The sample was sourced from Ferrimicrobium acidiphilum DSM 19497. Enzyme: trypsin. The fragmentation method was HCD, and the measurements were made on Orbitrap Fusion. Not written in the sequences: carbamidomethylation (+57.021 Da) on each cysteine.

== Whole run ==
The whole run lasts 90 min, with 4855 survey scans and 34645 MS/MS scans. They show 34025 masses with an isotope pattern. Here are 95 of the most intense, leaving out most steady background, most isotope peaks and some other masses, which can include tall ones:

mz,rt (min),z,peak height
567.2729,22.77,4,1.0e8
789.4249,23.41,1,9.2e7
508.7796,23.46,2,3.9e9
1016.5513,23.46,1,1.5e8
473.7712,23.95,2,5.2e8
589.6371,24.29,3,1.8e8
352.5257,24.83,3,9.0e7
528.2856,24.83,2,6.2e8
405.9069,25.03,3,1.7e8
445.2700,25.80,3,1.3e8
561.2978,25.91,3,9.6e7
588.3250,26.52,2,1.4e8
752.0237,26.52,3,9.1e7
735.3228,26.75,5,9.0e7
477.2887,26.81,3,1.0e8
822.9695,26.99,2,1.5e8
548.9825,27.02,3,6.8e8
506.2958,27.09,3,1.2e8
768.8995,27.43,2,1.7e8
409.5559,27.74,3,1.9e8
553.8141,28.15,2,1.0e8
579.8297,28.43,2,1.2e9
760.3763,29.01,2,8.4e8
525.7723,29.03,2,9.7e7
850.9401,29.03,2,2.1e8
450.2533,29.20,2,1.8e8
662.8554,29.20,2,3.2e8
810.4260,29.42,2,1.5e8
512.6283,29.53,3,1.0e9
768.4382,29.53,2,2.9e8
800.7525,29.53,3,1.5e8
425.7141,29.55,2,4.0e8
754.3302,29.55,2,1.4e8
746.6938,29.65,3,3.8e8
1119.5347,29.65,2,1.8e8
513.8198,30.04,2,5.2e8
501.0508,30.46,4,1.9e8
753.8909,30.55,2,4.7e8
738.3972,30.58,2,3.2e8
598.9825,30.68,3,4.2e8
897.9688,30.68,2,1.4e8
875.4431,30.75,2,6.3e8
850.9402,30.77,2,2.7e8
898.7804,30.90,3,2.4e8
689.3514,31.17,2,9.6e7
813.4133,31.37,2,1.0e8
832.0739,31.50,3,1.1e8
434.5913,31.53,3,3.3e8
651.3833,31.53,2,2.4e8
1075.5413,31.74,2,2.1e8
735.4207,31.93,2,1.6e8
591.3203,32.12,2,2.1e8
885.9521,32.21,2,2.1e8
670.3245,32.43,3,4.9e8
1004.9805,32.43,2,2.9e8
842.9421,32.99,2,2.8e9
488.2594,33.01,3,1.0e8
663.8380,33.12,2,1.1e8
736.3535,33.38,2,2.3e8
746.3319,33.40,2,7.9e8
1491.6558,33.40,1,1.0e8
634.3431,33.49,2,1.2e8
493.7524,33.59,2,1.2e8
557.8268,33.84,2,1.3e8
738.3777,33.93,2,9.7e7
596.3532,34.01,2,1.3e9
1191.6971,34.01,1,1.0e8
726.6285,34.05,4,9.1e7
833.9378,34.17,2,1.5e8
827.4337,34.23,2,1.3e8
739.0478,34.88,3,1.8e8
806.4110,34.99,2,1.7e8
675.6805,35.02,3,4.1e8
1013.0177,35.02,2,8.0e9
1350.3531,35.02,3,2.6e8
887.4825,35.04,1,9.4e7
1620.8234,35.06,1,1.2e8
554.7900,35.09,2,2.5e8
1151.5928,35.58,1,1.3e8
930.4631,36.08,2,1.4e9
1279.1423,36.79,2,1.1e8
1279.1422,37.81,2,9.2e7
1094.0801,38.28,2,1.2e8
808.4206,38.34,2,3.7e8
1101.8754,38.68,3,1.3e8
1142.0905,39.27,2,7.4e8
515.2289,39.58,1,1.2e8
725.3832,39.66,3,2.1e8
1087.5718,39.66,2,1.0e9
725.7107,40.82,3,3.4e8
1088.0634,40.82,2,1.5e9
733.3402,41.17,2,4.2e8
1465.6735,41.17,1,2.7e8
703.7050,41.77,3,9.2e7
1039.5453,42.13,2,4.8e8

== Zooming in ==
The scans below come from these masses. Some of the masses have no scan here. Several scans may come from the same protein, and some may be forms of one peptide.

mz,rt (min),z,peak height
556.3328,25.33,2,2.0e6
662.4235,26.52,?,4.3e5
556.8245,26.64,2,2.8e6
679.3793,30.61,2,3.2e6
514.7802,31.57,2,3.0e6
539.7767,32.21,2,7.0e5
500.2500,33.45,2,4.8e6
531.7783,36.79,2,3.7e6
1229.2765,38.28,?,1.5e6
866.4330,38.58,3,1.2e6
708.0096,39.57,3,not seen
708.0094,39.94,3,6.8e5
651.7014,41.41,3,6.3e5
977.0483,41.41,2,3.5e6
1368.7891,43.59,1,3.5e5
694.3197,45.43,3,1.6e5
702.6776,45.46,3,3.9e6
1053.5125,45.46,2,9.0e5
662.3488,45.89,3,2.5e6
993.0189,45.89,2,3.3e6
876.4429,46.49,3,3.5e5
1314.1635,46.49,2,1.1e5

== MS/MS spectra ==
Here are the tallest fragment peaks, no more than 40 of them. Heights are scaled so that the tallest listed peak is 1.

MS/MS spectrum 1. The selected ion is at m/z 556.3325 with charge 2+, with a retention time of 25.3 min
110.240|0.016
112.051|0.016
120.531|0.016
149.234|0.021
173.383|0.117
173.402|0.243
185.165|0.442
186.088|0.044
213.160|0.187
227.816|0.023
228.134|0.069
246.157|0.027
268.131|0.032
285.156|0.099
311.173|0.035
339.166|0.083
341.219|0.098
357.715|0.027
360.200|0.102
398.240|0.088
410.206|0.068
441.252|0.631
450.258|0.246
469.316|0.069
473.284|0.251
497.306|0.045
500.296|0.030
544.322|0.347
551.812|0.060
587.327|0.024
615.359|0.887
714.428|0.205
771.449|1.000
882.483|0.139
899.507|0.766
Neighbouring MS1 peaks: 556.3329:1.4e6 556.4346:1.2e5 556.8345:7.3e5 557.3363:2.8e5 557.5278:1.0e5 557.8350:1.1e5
ID: LVQGVAALNAR
P(correct): 99%
Lower-ranked matches: none found
What each peak is: 185.165 (a2) | 186.088 (int(QG)) | 213.160 (b2) | 228.134 (int(VQ)) | 246.157 (y2) | 285.156 (int(VQG)) | 341.219 (b3) | 357.715 (y7^2) | 360.200 (y3) | 398.240 (b4) | 450.258 (y9^2) | 469.316 (a5) | 473.284 (y4) | 497.306 (b5) | 544.322 (y5) | 615.359 (y6) | 714.428 (y7) | 771.449 (y8) | 882.483 (y9-NH3) | 899.507 (y9)

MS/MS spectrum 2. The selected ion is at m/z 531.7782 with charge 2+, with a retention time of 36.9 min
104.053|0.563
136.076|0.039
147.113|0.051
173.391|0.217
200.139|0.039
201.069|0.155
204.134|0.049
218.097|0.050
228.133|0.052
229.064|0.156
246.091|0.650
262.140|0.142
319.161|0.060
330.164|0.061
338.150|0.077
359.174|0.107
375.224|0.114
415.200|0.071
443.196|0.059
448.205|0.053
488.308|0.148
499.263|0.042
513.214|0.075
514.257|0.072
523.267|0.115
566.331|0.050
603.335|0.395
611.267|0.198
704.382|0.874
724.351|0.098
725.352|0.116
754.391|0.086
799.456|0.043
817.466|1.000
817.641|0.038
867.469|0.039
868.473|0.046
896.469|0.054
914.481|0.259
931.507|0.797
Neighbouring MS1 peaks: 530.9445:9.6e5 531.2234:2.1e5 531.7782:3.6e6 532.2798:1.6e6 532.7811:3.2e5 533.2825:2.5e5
ID: MNLTDLLDK
P(correct): 99%
Lower-ranked matches: none found
What each peak is: 104.053 (imm. M) | 147.113 (y1) | 200.139 (int(NL-CO)) | 218.097 (a2) | 228.133 (int(NL)) | 229.064 (b2-NH3) | 246.091 (b2) | 262.140 (y2) | 330.164 (int(LTD)) | 359.174 (b3) | 375.224 (y3) | 443.196 (b4-NH3) | 488.308 (y4) | 523.267 (p-NH3^2) | 603.335 (y5) | 704.382 (y6) | 799.456 (y7-H2O) | 817.466 (y7) | 914.481 (y8-NH3) | 931.507 (y8)
Likely co-fragmented peptide: APVGGIAMGLIYEDGK/3 at m/z 530.94, with 204.134 (y2) | 319.161 (y3) | 448.205 (y4) | 566.331 (b7) | 611.267 (y5) | 724.351 (y6) | 754.391 (b9)

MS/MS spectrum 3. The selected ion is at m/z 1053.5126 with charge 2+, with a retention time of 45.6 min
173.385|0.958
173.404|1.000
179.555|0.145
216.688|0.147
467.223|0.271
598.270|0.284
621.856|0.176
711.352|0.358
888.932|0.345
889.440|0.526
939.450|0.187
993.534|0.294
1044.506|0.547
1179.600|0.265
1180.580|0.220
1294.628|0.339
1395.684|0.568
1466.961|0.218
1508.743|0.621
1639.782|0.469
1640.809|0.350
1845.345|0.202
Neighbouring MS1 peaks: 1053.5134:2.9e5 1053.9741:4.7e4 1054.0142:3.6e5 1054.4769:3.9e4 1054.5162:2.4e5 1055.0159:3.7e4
ID: DLTHMLTDADSEFLQITR
P(correct): 90%
Lower-ranked matches: none found
What each peak is: 467.223 (b4) | 598.270 (b5) | 711.352 (b6) | 888.932 (y15^2) | 889.440 (y15^2 M+1) | 939.450 (y16^2) | 993.534 (y8) | 1044.506 (p-H2O^2) | 1179.600 (y10) | 1294.628 (y11) | 1395.684 (y12) | 1508.743 (y13) | 1639.782 (y14)

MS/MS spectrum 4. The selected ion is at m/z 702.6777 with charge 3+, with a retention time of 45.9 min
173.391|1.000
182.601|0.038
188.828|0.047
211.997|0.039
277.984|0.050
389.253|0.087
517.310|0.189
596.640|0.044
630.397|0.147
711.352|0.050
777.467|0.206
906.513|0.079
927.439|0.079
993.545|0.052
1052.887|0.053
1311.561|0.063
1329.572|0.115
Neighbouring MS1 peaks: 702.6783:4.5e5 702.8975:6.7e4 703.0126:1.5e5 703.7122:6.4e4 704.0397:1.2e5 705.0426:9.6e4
ID: DLTHMLTDADSEFLQITR
P(correct): 90%
Lower-ranked matches: none found
What each peak is: 389.253 (y3) | 517.310 (y4) | 630.397 (y5) | 711.352 (b6) | 777.467 (y6) | 906.513 (y7) | 927.439 (b8) | 993.545 (y8) | 1311.561 (b12-H2O) | 1329.572 (b12)

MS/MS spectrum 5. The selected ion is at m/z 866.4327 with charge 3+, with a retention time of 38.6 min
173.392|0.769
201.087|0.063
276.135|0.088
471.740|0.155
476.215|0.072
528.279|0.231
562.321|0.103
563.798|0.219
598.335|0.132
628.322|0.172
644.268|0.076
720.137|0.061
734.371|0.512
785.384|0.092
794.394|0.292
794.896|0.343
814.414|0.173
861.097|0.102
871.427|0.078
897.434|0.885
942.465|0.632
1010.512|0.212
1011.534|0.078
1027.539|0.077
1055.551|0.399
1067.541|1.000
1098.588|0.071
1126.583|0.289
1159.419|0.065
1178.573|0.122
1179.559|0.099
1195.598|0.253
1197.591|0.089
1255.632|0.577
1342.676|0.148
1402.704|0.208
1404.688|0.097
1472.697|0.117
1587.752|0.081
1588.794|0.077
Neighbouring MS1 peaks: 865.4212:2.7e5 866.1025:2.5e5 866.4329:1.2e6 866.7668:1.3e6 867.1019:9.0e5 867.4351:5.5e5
ID: RVDNITDGALAEFQGIYGDNSLTK
P(correct): 99%
Lower-ranked matches: none found
What each peak is: 201.087 (int(AE)) | 276.135 (int(FQ)) | 471.740 (b9^2) | 476.215 (int(AEFQ)) | 528.279 (b10^2) | 562.321 (y5) | 563.798 (b11^2) | 598.335 (b5) | 628.322 (b12^2) | 734.371 (y7) | 785.384 (b15-H2O^2) | 794.394 (b15^2) | 794.896 (b15^2 M+1) | 814.414 (b7) | 871.427 (b8) | 897.434 (y8) | 942.465 (b9) | 1010.512 (y9) | 1055.551 (b10) | 1067.541 (y10) | 1098.588 (a11) | 1126.583 (b11) | 1178.573 (y11-NH3) | 1195.598 (y11) | 1255.632 (b12) | 1342.676 (y12) | 1402.704 (b13)

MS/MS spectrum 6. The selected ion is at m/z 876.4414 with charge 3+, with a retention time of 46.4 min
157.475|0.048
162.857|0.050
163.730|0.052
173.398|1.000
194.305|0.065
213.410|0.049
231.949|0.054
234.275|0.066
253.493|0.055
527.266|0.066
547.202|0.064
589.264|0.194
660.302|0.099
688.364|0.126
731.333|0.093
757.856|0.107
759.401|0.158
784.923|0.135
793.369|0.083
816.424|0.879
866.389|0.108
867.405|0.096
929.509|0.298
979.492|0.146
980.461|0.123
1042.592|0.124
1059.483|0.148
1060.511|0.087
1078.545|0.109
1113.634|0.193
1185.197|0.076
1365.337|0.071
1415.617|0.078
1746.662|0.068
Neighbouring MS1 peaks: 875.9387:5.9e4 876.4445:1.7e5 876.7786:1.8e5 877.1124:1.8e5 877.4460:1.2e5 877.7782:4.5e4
ID: GEAM[Oxidation]AIAAEAQPGAMVALLGADLDVAR
P(correct): 90%
Lower-ranked matches: none found
What each peak is: 527.266 (int(PGAMVA)) | 589.264 (b6) | 660.302 (b7) | 688.364 (y6) | 731.333 (b8) | 759.401 (y7) | 784.923 (y16^2) | 816.424 (y8) | 929.509 (y9) | 1042.592 (y10) | 1059.483 (b11) | 1113.634 (y11) | 1415.617 (b15)

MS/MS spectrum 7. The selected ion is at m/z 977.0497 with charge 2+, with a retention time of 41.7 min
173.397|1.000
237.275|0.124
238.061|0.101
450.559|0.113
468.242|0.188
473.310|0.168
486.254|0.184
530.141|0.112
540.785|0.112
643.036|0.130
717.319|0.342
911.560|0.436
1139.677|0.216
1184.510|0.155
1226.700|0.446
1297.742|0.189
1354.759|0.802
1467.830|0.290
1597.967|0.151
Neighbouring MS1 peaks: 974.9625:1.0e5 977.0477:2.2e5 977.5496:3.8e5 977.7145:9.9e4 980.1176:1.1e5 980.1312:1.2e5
ID: ATLAEIGASEVPELVVLNK
P(correct): 90%
Lower-ranked matches: none found
What each peak is: 468.242 (b5-H2O) | 473.310 (y4) | 486.254 (b5) | 911.560 (y8) | 1139.677 (y10) | 1226.700 (y11) | 1297.742 (y12) | 1354.759 (y13) | 1467.830 (y14)

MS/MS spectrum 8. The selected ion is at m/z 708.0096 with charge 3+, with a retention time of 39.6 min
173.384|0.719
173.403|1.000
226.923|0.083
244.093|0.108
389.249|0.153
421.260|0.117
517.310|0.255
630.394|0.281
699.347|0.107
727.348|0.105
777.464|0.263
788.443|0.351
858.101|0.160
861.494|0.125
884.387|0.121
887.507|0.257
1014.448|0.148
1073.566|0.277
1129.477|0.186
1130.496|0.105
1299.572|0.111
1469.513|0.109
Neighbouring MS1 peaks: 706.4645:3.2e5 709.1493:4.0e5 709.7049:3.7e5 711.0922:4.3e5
Against scan 4, the neutral mass is about 16.00 Da heavier. The peaks in common include that scan's y3, y4, y5 and y6. Shifted by that mass: that scan's b6 to 727.348.
ID: DLTHM[Oxidation]LTDADSEFLQITR
P(correct): 90%
Lower-ranked matches: none found
What each peak is: 389.249 (y3) | 517.310 (y4) | 630.394 (y5) | 699.347 (a6) | 727.348 (b6) | 777.464 (y6) | 1014.448 (b9) | 1129.477 (b10)

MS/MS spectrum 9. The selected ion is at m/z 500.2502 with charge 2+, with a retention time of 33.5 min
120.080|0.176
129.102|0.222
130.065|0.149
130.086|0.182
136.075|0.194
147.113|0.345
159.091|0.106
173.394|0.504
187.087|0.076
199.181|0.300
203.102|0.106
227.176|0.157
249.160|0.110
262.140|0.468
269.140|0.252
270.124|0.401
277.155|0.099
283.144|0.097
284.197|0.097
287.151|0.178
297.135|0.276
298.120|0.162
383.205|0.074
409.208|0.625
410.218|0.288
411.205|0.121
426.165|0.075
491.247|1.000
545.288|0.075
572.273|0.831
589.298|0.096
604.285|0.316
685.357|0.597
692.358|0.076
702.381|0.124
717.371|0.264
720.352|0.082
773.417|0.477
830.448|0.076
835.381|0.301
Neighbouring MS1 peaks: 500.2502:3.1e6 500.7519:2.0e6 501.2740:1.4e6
ID: QWLYFDK
P(correct): 99%
Lower-ranked matches: none found
What each peak is: 120.080 (imm. F) | 129.102 (y1-H2O) | 130.086 (y1-NH3) | 136.075 (imm. Y) | 147.113 (y1) | 159.091 (imm. W) | 249.160 (int(LY-CO)) | 262.140 (y2) | 277.155 (int(LY)) | 287.151 (a2) | 297.135 (b2-H2O) | 298.120 (b2-NH3) | 409.208 (y3) | 410.218 (b3-H2O) | 411.205 (b3-NH3) | 426.165 (int(YFD)) | 491.247 (p-H2O^2) | 572.273 (y4) | 685.357 (y5) | 720.352 (b5-H2O) | 835.381 (b6-H2O)

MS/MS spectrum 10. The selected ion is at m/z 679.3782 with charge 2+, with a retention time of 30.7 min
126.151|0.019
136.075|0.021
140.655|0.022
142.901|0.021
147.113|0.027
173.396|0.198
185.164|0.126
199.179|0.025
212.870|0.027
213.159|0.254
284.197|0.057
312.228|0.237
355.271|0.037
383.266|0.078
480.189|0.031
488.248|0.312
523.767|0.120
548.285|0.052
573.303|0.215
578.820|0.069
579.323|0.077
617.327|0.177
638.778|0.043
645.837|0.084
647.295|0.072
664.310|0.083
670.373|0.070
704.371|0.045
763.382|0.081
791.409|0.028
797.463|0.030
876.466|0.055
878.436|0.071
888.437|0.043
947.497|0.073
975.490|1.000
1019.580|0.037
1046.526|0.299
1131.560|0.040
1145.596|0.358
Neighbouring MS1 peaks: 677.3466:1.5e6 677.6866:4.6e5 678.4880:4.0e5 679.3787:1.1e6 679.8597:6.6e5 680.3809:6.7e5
ID: LVVAPSSGVFRPE
P(correct): 99%
Lower-ranked matches: none found
What each peak is: 185.164 (a2) | 213.159 (b2) | 312.228 (b3) | 355.271 (a4) | 383.266 (b4) | 488.248 (y9^2) | 523.767 (y10^2) | 548.285 (y4) | 573.303 (y11^2) | 670.373 (p-H2O^2) | 704.371 (y6) | 791.409 (y7) | 878.436 (y8) | 975.490 (y9) | 1046.526 (y10) | 1145.596 (y11)

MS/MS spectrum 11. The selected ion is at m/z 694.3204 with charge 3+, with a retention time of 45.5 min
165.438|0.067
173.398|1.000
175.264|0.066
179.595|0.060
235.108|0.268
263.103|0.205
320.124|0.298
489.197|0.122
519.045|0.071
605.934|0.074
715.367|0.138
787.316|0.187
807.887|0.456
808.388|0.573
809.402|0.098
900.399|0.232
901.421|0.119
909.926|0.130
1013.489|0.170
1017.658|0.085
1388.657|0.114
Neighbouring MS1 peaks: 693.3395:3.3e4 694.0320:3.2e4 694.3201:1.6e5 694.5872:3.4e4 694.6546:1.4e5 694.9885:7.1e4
ID: DFGFPEFDLIICDEAHR
P(correct): 90%
Lower-ranked matches: none found
What each peak is: 235.108 (a2) | 263.103 (b2) | 320.124 (b3) | 489.197 (int(PEFD)) | 715.367 (int(PEFDLI)) | 787.316 (y6) | 807.887 (y13^2) | 808.388 (y13^2 M+1) | 900.399 (y7) | 901.421 (y15-NH3^2) | 909.926 (y15^2) | 1013.489 (y8) | 1388.657 (y11)

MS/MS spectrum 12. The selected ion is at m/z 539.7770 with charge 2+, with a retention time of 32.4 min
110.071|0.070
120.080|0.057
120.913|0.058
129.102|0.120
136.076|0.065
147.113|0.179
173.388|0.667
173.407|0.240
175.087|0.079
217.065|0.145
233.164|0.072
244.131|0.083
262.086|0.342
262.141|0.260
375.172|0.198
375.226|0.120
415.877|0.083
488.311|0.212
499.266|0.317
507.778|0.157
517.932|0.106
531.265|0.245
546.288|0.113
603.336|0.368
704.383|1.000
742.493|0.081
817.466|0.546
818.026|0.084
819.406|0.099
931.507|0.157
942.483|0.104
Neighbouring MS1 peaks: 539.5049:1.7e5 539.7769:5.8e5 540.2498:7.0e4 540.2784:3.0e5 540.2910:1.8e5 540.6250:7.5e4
Against scan 2, this peptide measures about 16.00 Da heavier. The peaks in common include scan 2's y1, y2, y3, y4, y5, y6, y7 and y8. Moved by the same mass: scan 2's b2 to 262.086, b3 to 375.172.
ID: M[Oxidation]NLTDLLDK
P(correct): 99%
Lower-ranked matches: none found
What each peak is: 129.102 (y1-H2O) | 147.113 (y1) | 244.131 (y2-H2O) | 262.086 (b2) | 262.141 (y2) | 375.172 (b3) | 375.226 (y3) | 488.311 (y4) | 507.778 (p-CH4SO^2) | 531.265 (p-NH3^2) | 603.336 (y5) | 704.383 (y6) | 817.466 (y7) | 931.507 (y8)

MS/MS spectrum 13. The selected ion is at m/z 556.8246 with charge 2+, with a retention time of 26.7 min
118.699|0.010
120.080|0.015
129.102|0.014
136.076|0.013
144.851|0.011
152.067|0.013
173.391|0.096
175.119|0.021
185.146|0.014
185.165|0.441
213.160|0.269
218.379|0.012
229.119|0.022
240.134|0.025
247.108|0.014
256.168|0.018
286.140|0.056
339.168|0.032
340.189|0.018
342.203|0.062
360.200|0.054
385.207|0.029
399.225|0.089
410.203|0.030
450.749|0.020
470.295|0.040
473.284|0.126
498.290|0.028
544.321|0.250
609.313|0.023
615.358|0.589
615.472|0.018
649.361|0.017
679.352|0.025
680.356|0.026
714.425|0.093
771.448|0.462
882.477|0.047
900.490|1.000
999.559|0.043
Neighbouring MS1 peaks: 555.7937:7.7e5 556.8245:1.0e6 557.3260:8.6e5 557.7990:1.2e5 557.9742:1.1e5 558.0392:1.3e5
Relative to scan 1, the neutral mass is about 0.98 Da heavier. Shared peaks include scan 1's b2, y3, y4, y5, y6, y7 and y8. Moved by the same mass, divided by the ion's charge: that scan's b3 to 342.203, b4 to 399.225, b5 to 498.290, y9 to 900.490, y9^2 to 450.749.
ID: LVQ[Deamidated]GVAALNAR
P(correct): 99%
Lower-ranked matches: none found
What each peak is: 175.119 (y1) | 185.165 (a2) | 213.160 (b2) | 229.119 (int(VQ[Deamidated])) | 256.168 (int(AAL)) | 286.140 (int(VQ[Deamidated]G)) | 342.203 (b3) | 360.200 (y3) | 385.207 (int(VQ[Deamidated]GV)) | 399.225 (b4) | 450.749 (y9^2) | 470.295 (a5) | 473.284 (y4) | 498.290 (b5) | 544.321 (y5) | 615.358 (y6) | 714.425 (y7) | 771.448 (y8) | 900.490 (y9) | 999.559 (y10)

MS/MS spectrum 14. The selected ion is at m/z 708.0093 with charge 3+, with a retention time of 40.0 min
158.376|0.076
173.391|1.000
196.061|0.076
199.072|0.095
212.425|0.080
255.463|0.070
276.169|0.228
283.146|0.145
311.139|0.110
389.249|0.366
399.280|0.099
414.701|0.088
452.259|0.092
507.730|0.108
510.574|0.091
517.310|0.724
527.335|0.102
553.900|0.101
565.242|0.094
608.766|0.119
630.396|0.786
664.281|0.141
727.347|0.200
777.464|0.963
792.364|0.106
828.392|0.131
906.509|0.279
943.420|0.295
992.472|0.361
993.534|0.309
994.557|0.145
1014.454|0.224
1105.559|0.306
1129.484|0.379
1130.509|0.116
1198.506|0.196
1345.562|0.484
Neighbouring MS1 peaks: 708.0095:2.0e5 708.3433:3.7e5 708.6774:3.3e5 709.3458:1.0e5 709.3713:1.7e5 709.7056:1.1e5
The same precursor as scan 8 and at about the same time. The peaks in common include that scan's b6, b9, b10, y3, y4, y5 and y6.
ID: DLTHM[Oxidation]LTDADSEFLQITR
P(correct): 99%
Lower-ranked matches: none found
What each peak is: 276.169 (y2) | 389.249 (y3) | 414.701 (b7^2) | 507.730 (b9^2) | 517.310 (y4) | 565.242 (b10^2) | 608.766 (b11^2) | 630.396 (y5) | 664.281 (b12-H2O^2) | 727.347 (b6) | 777.464 (y6) | 828.392 (b7) | 906.509 (y7) | 943.420 (b8) | 993.534 (y8) | 1014.454 (b9) | 1129.484 (b10) | 1198.506 (b11-H2O) | 1345.562 (b12)

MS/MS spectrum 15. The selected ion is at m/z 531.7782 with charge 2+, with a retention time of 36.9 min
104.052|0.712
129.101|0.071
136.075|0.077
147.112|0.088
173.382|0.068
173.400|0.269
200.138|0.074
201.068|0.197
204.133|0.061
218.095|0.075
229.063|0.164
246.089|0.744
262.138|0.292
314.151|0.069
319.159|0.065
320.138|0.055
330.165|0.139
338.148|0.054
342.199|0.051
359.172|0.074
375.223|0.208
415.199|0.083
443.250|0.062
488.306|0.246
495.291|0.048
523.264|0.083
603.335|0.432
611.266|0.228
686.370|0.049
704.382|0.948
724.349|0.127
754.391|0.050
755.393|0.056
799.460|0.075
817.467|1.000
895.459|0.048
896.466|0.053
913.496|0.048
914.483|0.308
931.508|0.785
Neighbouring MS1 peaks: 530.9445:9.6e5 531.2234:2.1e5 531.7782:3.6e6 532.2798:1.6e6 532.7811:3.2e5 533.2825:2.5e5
Same precursor as scan 2 and at about the same time. Shared peaks include scan 2's y1, y2, y3, y4, y5, y6, y7 and y8.
ID: MNLTDLLDK
P(correct): 99%
Lower-ranked matches: none found
What each peak is: 104.052 (imm. M) | 129.101 (y1-H2O) | 147.112 (y1) | 218.095 (a2) | 229.063 (b2-NH3) | 246.089 (b2) | 262.138 (y2) | 330.165 (int(LTD)) | 342.199 (int(DLL)) | 359.172 (b3) | 375.223 (y3) | 443.250 (int(LTDL)) | 488.306 (y4) | 523.264 (p-NH3^2) | 603.335 (y5) | 686.370 (y6-H2O) | 704.382 (y6) | 799.460 (y7-H2O) | 817.467 (y7) | 913.496 (y8-H2O) | 914.483 (y8-NH3) | 931.508 (y8)
Likely co-fragmented peptide: APVGGIAMGLIYEDGK/3 at m/z 530.94, with 204.133 (y2) | 319.159 (y3) | 495.291 (b6) | 611.266 (y5) | 724.349 (y6) | 754.391 (b9)

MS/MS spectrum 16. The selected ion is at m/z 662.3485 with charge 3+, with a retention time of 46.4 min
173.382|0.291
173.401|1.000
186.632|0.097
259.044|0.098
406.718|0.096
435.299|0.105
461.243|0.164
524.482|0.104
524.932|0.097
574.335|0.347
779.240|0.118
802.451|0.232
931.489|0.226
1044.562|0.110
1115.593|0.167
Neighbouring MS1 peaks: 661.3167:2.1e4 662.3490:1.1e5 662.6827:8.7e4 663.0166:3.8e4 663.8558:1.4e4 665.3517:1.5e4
ID: GATNAEAAAIALEDILTANR
P(correct): 90%
Lower-ranked matches: none found
What each peak is: 461.243 (y4) | 574.335 (y5) | 802.451 (y7) | 931.489 (y8) | 1044.562 (y9) | 1115.593 (y10)

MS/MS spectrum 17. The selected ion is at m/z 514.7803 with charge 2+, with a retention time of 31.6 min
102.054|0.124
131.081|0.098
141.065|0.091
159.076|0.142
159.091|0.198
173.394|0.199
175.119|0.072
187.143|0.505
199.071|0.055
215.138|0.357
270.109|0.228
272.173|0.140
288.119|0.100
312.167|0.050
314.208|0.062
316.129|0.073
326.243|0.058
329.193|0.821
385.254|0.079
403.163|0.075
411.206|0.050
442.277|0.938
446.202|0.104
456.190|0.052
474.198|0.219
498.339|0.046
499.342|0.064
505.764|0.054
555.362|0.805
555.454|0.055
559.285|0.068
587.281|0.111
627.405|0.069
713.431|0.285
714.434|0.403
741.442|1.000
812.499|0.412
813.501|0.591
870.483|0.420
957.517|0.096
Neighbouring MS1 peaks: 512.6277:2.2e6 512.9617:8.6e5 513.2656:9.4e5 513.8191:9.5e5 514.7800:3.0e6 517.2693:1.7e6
ID: ASEWILGPR
P(correct): 99%
Lower-ranked matches: none found
What each peak is: 102.054 (imm. E) | 131.081 (a2) | 141.065 (b2-H2O) | 159.076 (b2) | 159.091 (imm. W) | 175.119 (y1) | 270.109 (b3-H2O) | 272.173 (y2) | 288.119 (b3) | 312.167 (y3-NH3) | 316.129 (int(EW)) | 329.193 (y3) | 403.163 (int(SEW)) | 442.277 (y4) | 446.202 (a4) | 456.190 (b4-H2O) | 474.198 (b4) | 555.362 (y5) | 559.285 (a5) | 587.281 (b5) | 741.442 (y6) | 870.483 (y7) | 957.517 (y8)

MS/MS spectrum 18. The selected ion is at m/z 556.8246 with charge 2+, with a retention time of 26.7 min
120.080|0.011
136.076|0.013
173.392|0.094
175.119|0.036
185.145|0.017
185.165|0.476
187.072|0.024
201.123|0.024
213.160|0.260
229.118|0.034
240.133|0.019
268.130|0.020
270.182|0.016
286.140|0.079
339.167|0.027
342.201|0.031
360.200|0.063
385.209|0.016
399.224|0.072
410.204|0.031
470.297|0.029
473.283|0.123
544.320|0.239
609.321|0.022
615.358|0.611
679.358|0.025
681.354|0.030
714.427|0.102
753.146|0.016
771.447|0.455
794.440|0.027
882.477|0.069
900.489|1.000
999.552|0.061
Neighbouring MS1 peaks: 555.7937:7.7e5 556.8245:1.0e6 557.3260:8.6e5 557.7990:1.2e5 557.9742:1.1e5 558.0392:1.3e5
The same precursor as scan 13 and at about the same time. Shared peaks include that scan's y3, y4, y5, y6, y7, y8, y9 and y10.
ID: LVQ[Deamidated]GVAALNAR
P(correct): 99%
Lower-ranked matches: none found
What each peak is: 175.119 (y1) | 185.165 (a2) | 187.072 (int(Q[Deamidated]G)) | 201.123 (int(VQ[Deamidated]-CO)) | 213.160 (b2) | 229.118 (int(VQ[Deamidated])) | 286.140 (int(VQ[Deamidated]G)) | 342.201 (b3) | 360.200 (y3) | 385.209 (int(VQ[Deamidated]GV)) | 399.224 (b4) | 473.283 (y4) | 544.320 (y5) | 615.358 (y6) | 714.427 (y7) | 771.447 (y8) | 900.489 (y9) | 999.552 (y10)

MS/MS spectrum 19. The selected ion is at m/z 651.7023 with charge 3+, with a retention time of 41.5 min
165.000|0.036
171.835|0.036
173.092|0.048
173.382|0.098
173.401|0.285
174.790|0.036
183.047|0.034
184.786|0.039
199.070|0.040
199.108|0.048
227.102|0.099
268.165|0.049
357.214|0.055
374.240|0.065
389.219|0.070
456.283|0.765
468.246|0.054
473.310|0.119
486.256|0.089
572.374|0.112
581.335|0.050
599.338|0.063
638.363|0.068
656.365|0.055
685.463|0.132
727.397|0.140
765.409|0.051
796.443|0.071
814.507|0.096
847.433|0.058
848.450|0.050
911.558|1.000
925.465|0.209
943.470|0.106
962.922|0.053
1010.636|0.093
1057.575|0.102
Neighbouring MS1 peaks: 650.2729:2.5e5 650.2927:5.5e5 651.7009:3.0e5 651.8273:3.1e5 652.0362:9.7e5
The same neutral mass as scan 7, at another charge and at about the same time. Recurring here: that scan's b5, y4 and y8.
ID: ATLAEIGASEVPELVVLNK
P(correct): 99%
Lower-ranked matches: none found
What each peak is: 173.092 (b2) | 199.108 (int(PE-CO)) | 227.102 (int(PE)) | 268.165 (b3-H2O) | 357.214 (b4) | 374.240 (y3) | 456.283 (y8^2) | 468.246 (b5-H2O) | 473.310 (y4) | 486.256 (b5) | 572.374 (y5) | 581.335 (b6-H2O) | 599.338 (b6) | 656.365 (b7) | 685.463 (y6) | 727.397 (b8) | 814.507 (y7) | 911.558 (y8) | 925.465 (b10-H2O) | 943.470 (b10) | 1010.636 (y9)

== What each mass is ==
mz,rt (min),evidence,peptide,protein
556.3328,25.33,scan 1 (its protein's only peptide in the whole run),LVQGVAALNAR,DUF6760 domain-containing protein (A0A0D8FVA6) (rests on one peptide)
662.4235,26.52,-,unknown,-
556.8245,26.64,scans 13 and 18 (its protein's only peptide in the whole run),LVQ[Deamidated]GVAALNAR,DUF6760 domain-containing protein (A0A0D8FVA6) (rests on one peptide)
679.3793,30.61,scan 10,LVVAPSSGVFRPE,baeC
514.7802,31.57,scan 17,ASEWILGPR,Type I restriction enzyme EcoKI subunit R (A0A0D8FT05)
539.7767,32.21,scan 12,M[Oxidation]NLTDLLDK,Type I restriction enzyme EcoKI subunit R (A0A0D8FT05)
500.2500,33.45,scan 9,QWLYFDK,Type I restriction enzyme EcoKI subunit R (A0A0D8FT05)
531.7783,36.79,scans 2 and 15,MNLTDLLDK,Type I restriction enzyme EcoKI subunit R (A0A0D8FT05)
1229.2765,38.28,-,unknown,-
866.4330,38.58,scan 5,RVDNITDGALAEFQGIYGDNSLTK,Type I restriction enzyme EcoKI subunit R (A0A0D8FT05)
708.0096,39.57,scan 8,DLTHM[Oxidation]LTDADSEFLQITR,baeC
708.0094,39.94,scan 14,DLTHM[Oxidation]LTDADSEFLQITR,baeC
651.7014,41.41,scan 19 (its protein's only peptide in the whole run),ATLAEIGASEVPELVVLNK,hflX (rests on one peptide)
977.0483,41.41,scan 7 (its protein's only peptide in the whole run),ATLAEIGASEVPELVVLNK,hflX (rests on one peptide)
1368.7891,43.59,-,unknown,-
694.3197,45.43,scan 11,DFGFPEFDLIICDEAHR,Type I restriction enzyme EcoKI subunit R (A0A0D8FT05)
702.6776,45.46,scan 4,DLTHMLTDADSEFLQITR,baeC
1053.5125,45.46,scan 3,DLTHMLTDADSEFLQITR,baeC
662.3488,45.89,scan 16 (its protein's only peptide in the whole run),GATNAEAAAIALEDILTANR,pctA (rests on one peptide)
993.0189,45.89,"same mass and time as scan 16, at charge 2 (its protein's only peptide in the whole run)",GATNAEAAAIALEDILTANR,pctA (rests on one peptide)
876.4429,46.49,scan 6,GEAM[Oxidation]AIAAEAQPGAMVALLGADLDVAR,baeC
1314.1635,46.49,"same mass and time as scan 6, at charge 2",GEAM[Oxidation]AIAAEAQPGAMVALLGADLDVAR,baeC

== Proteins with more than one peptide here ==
- Scans 2, 5, 9, 11, 12, 15 and 17: 5 peptides of Type I restriction enzyme EcoKI subunit R (FEAC_19760, A0A0D8FT05). These scans cover residues 1-9, 313-329, 1294-1300, 1377-1400 and 1518-1526 of its 1589 residues.
- Scans 3, 4, 6, 8, 10 and 14: 3 peptides of [acyl-carrier-protein] S-malonyltransferase (baeC, A0A0D8FSJ5). These scans cover residues 39-56, 113-139 and 327-339 of its 401 residues.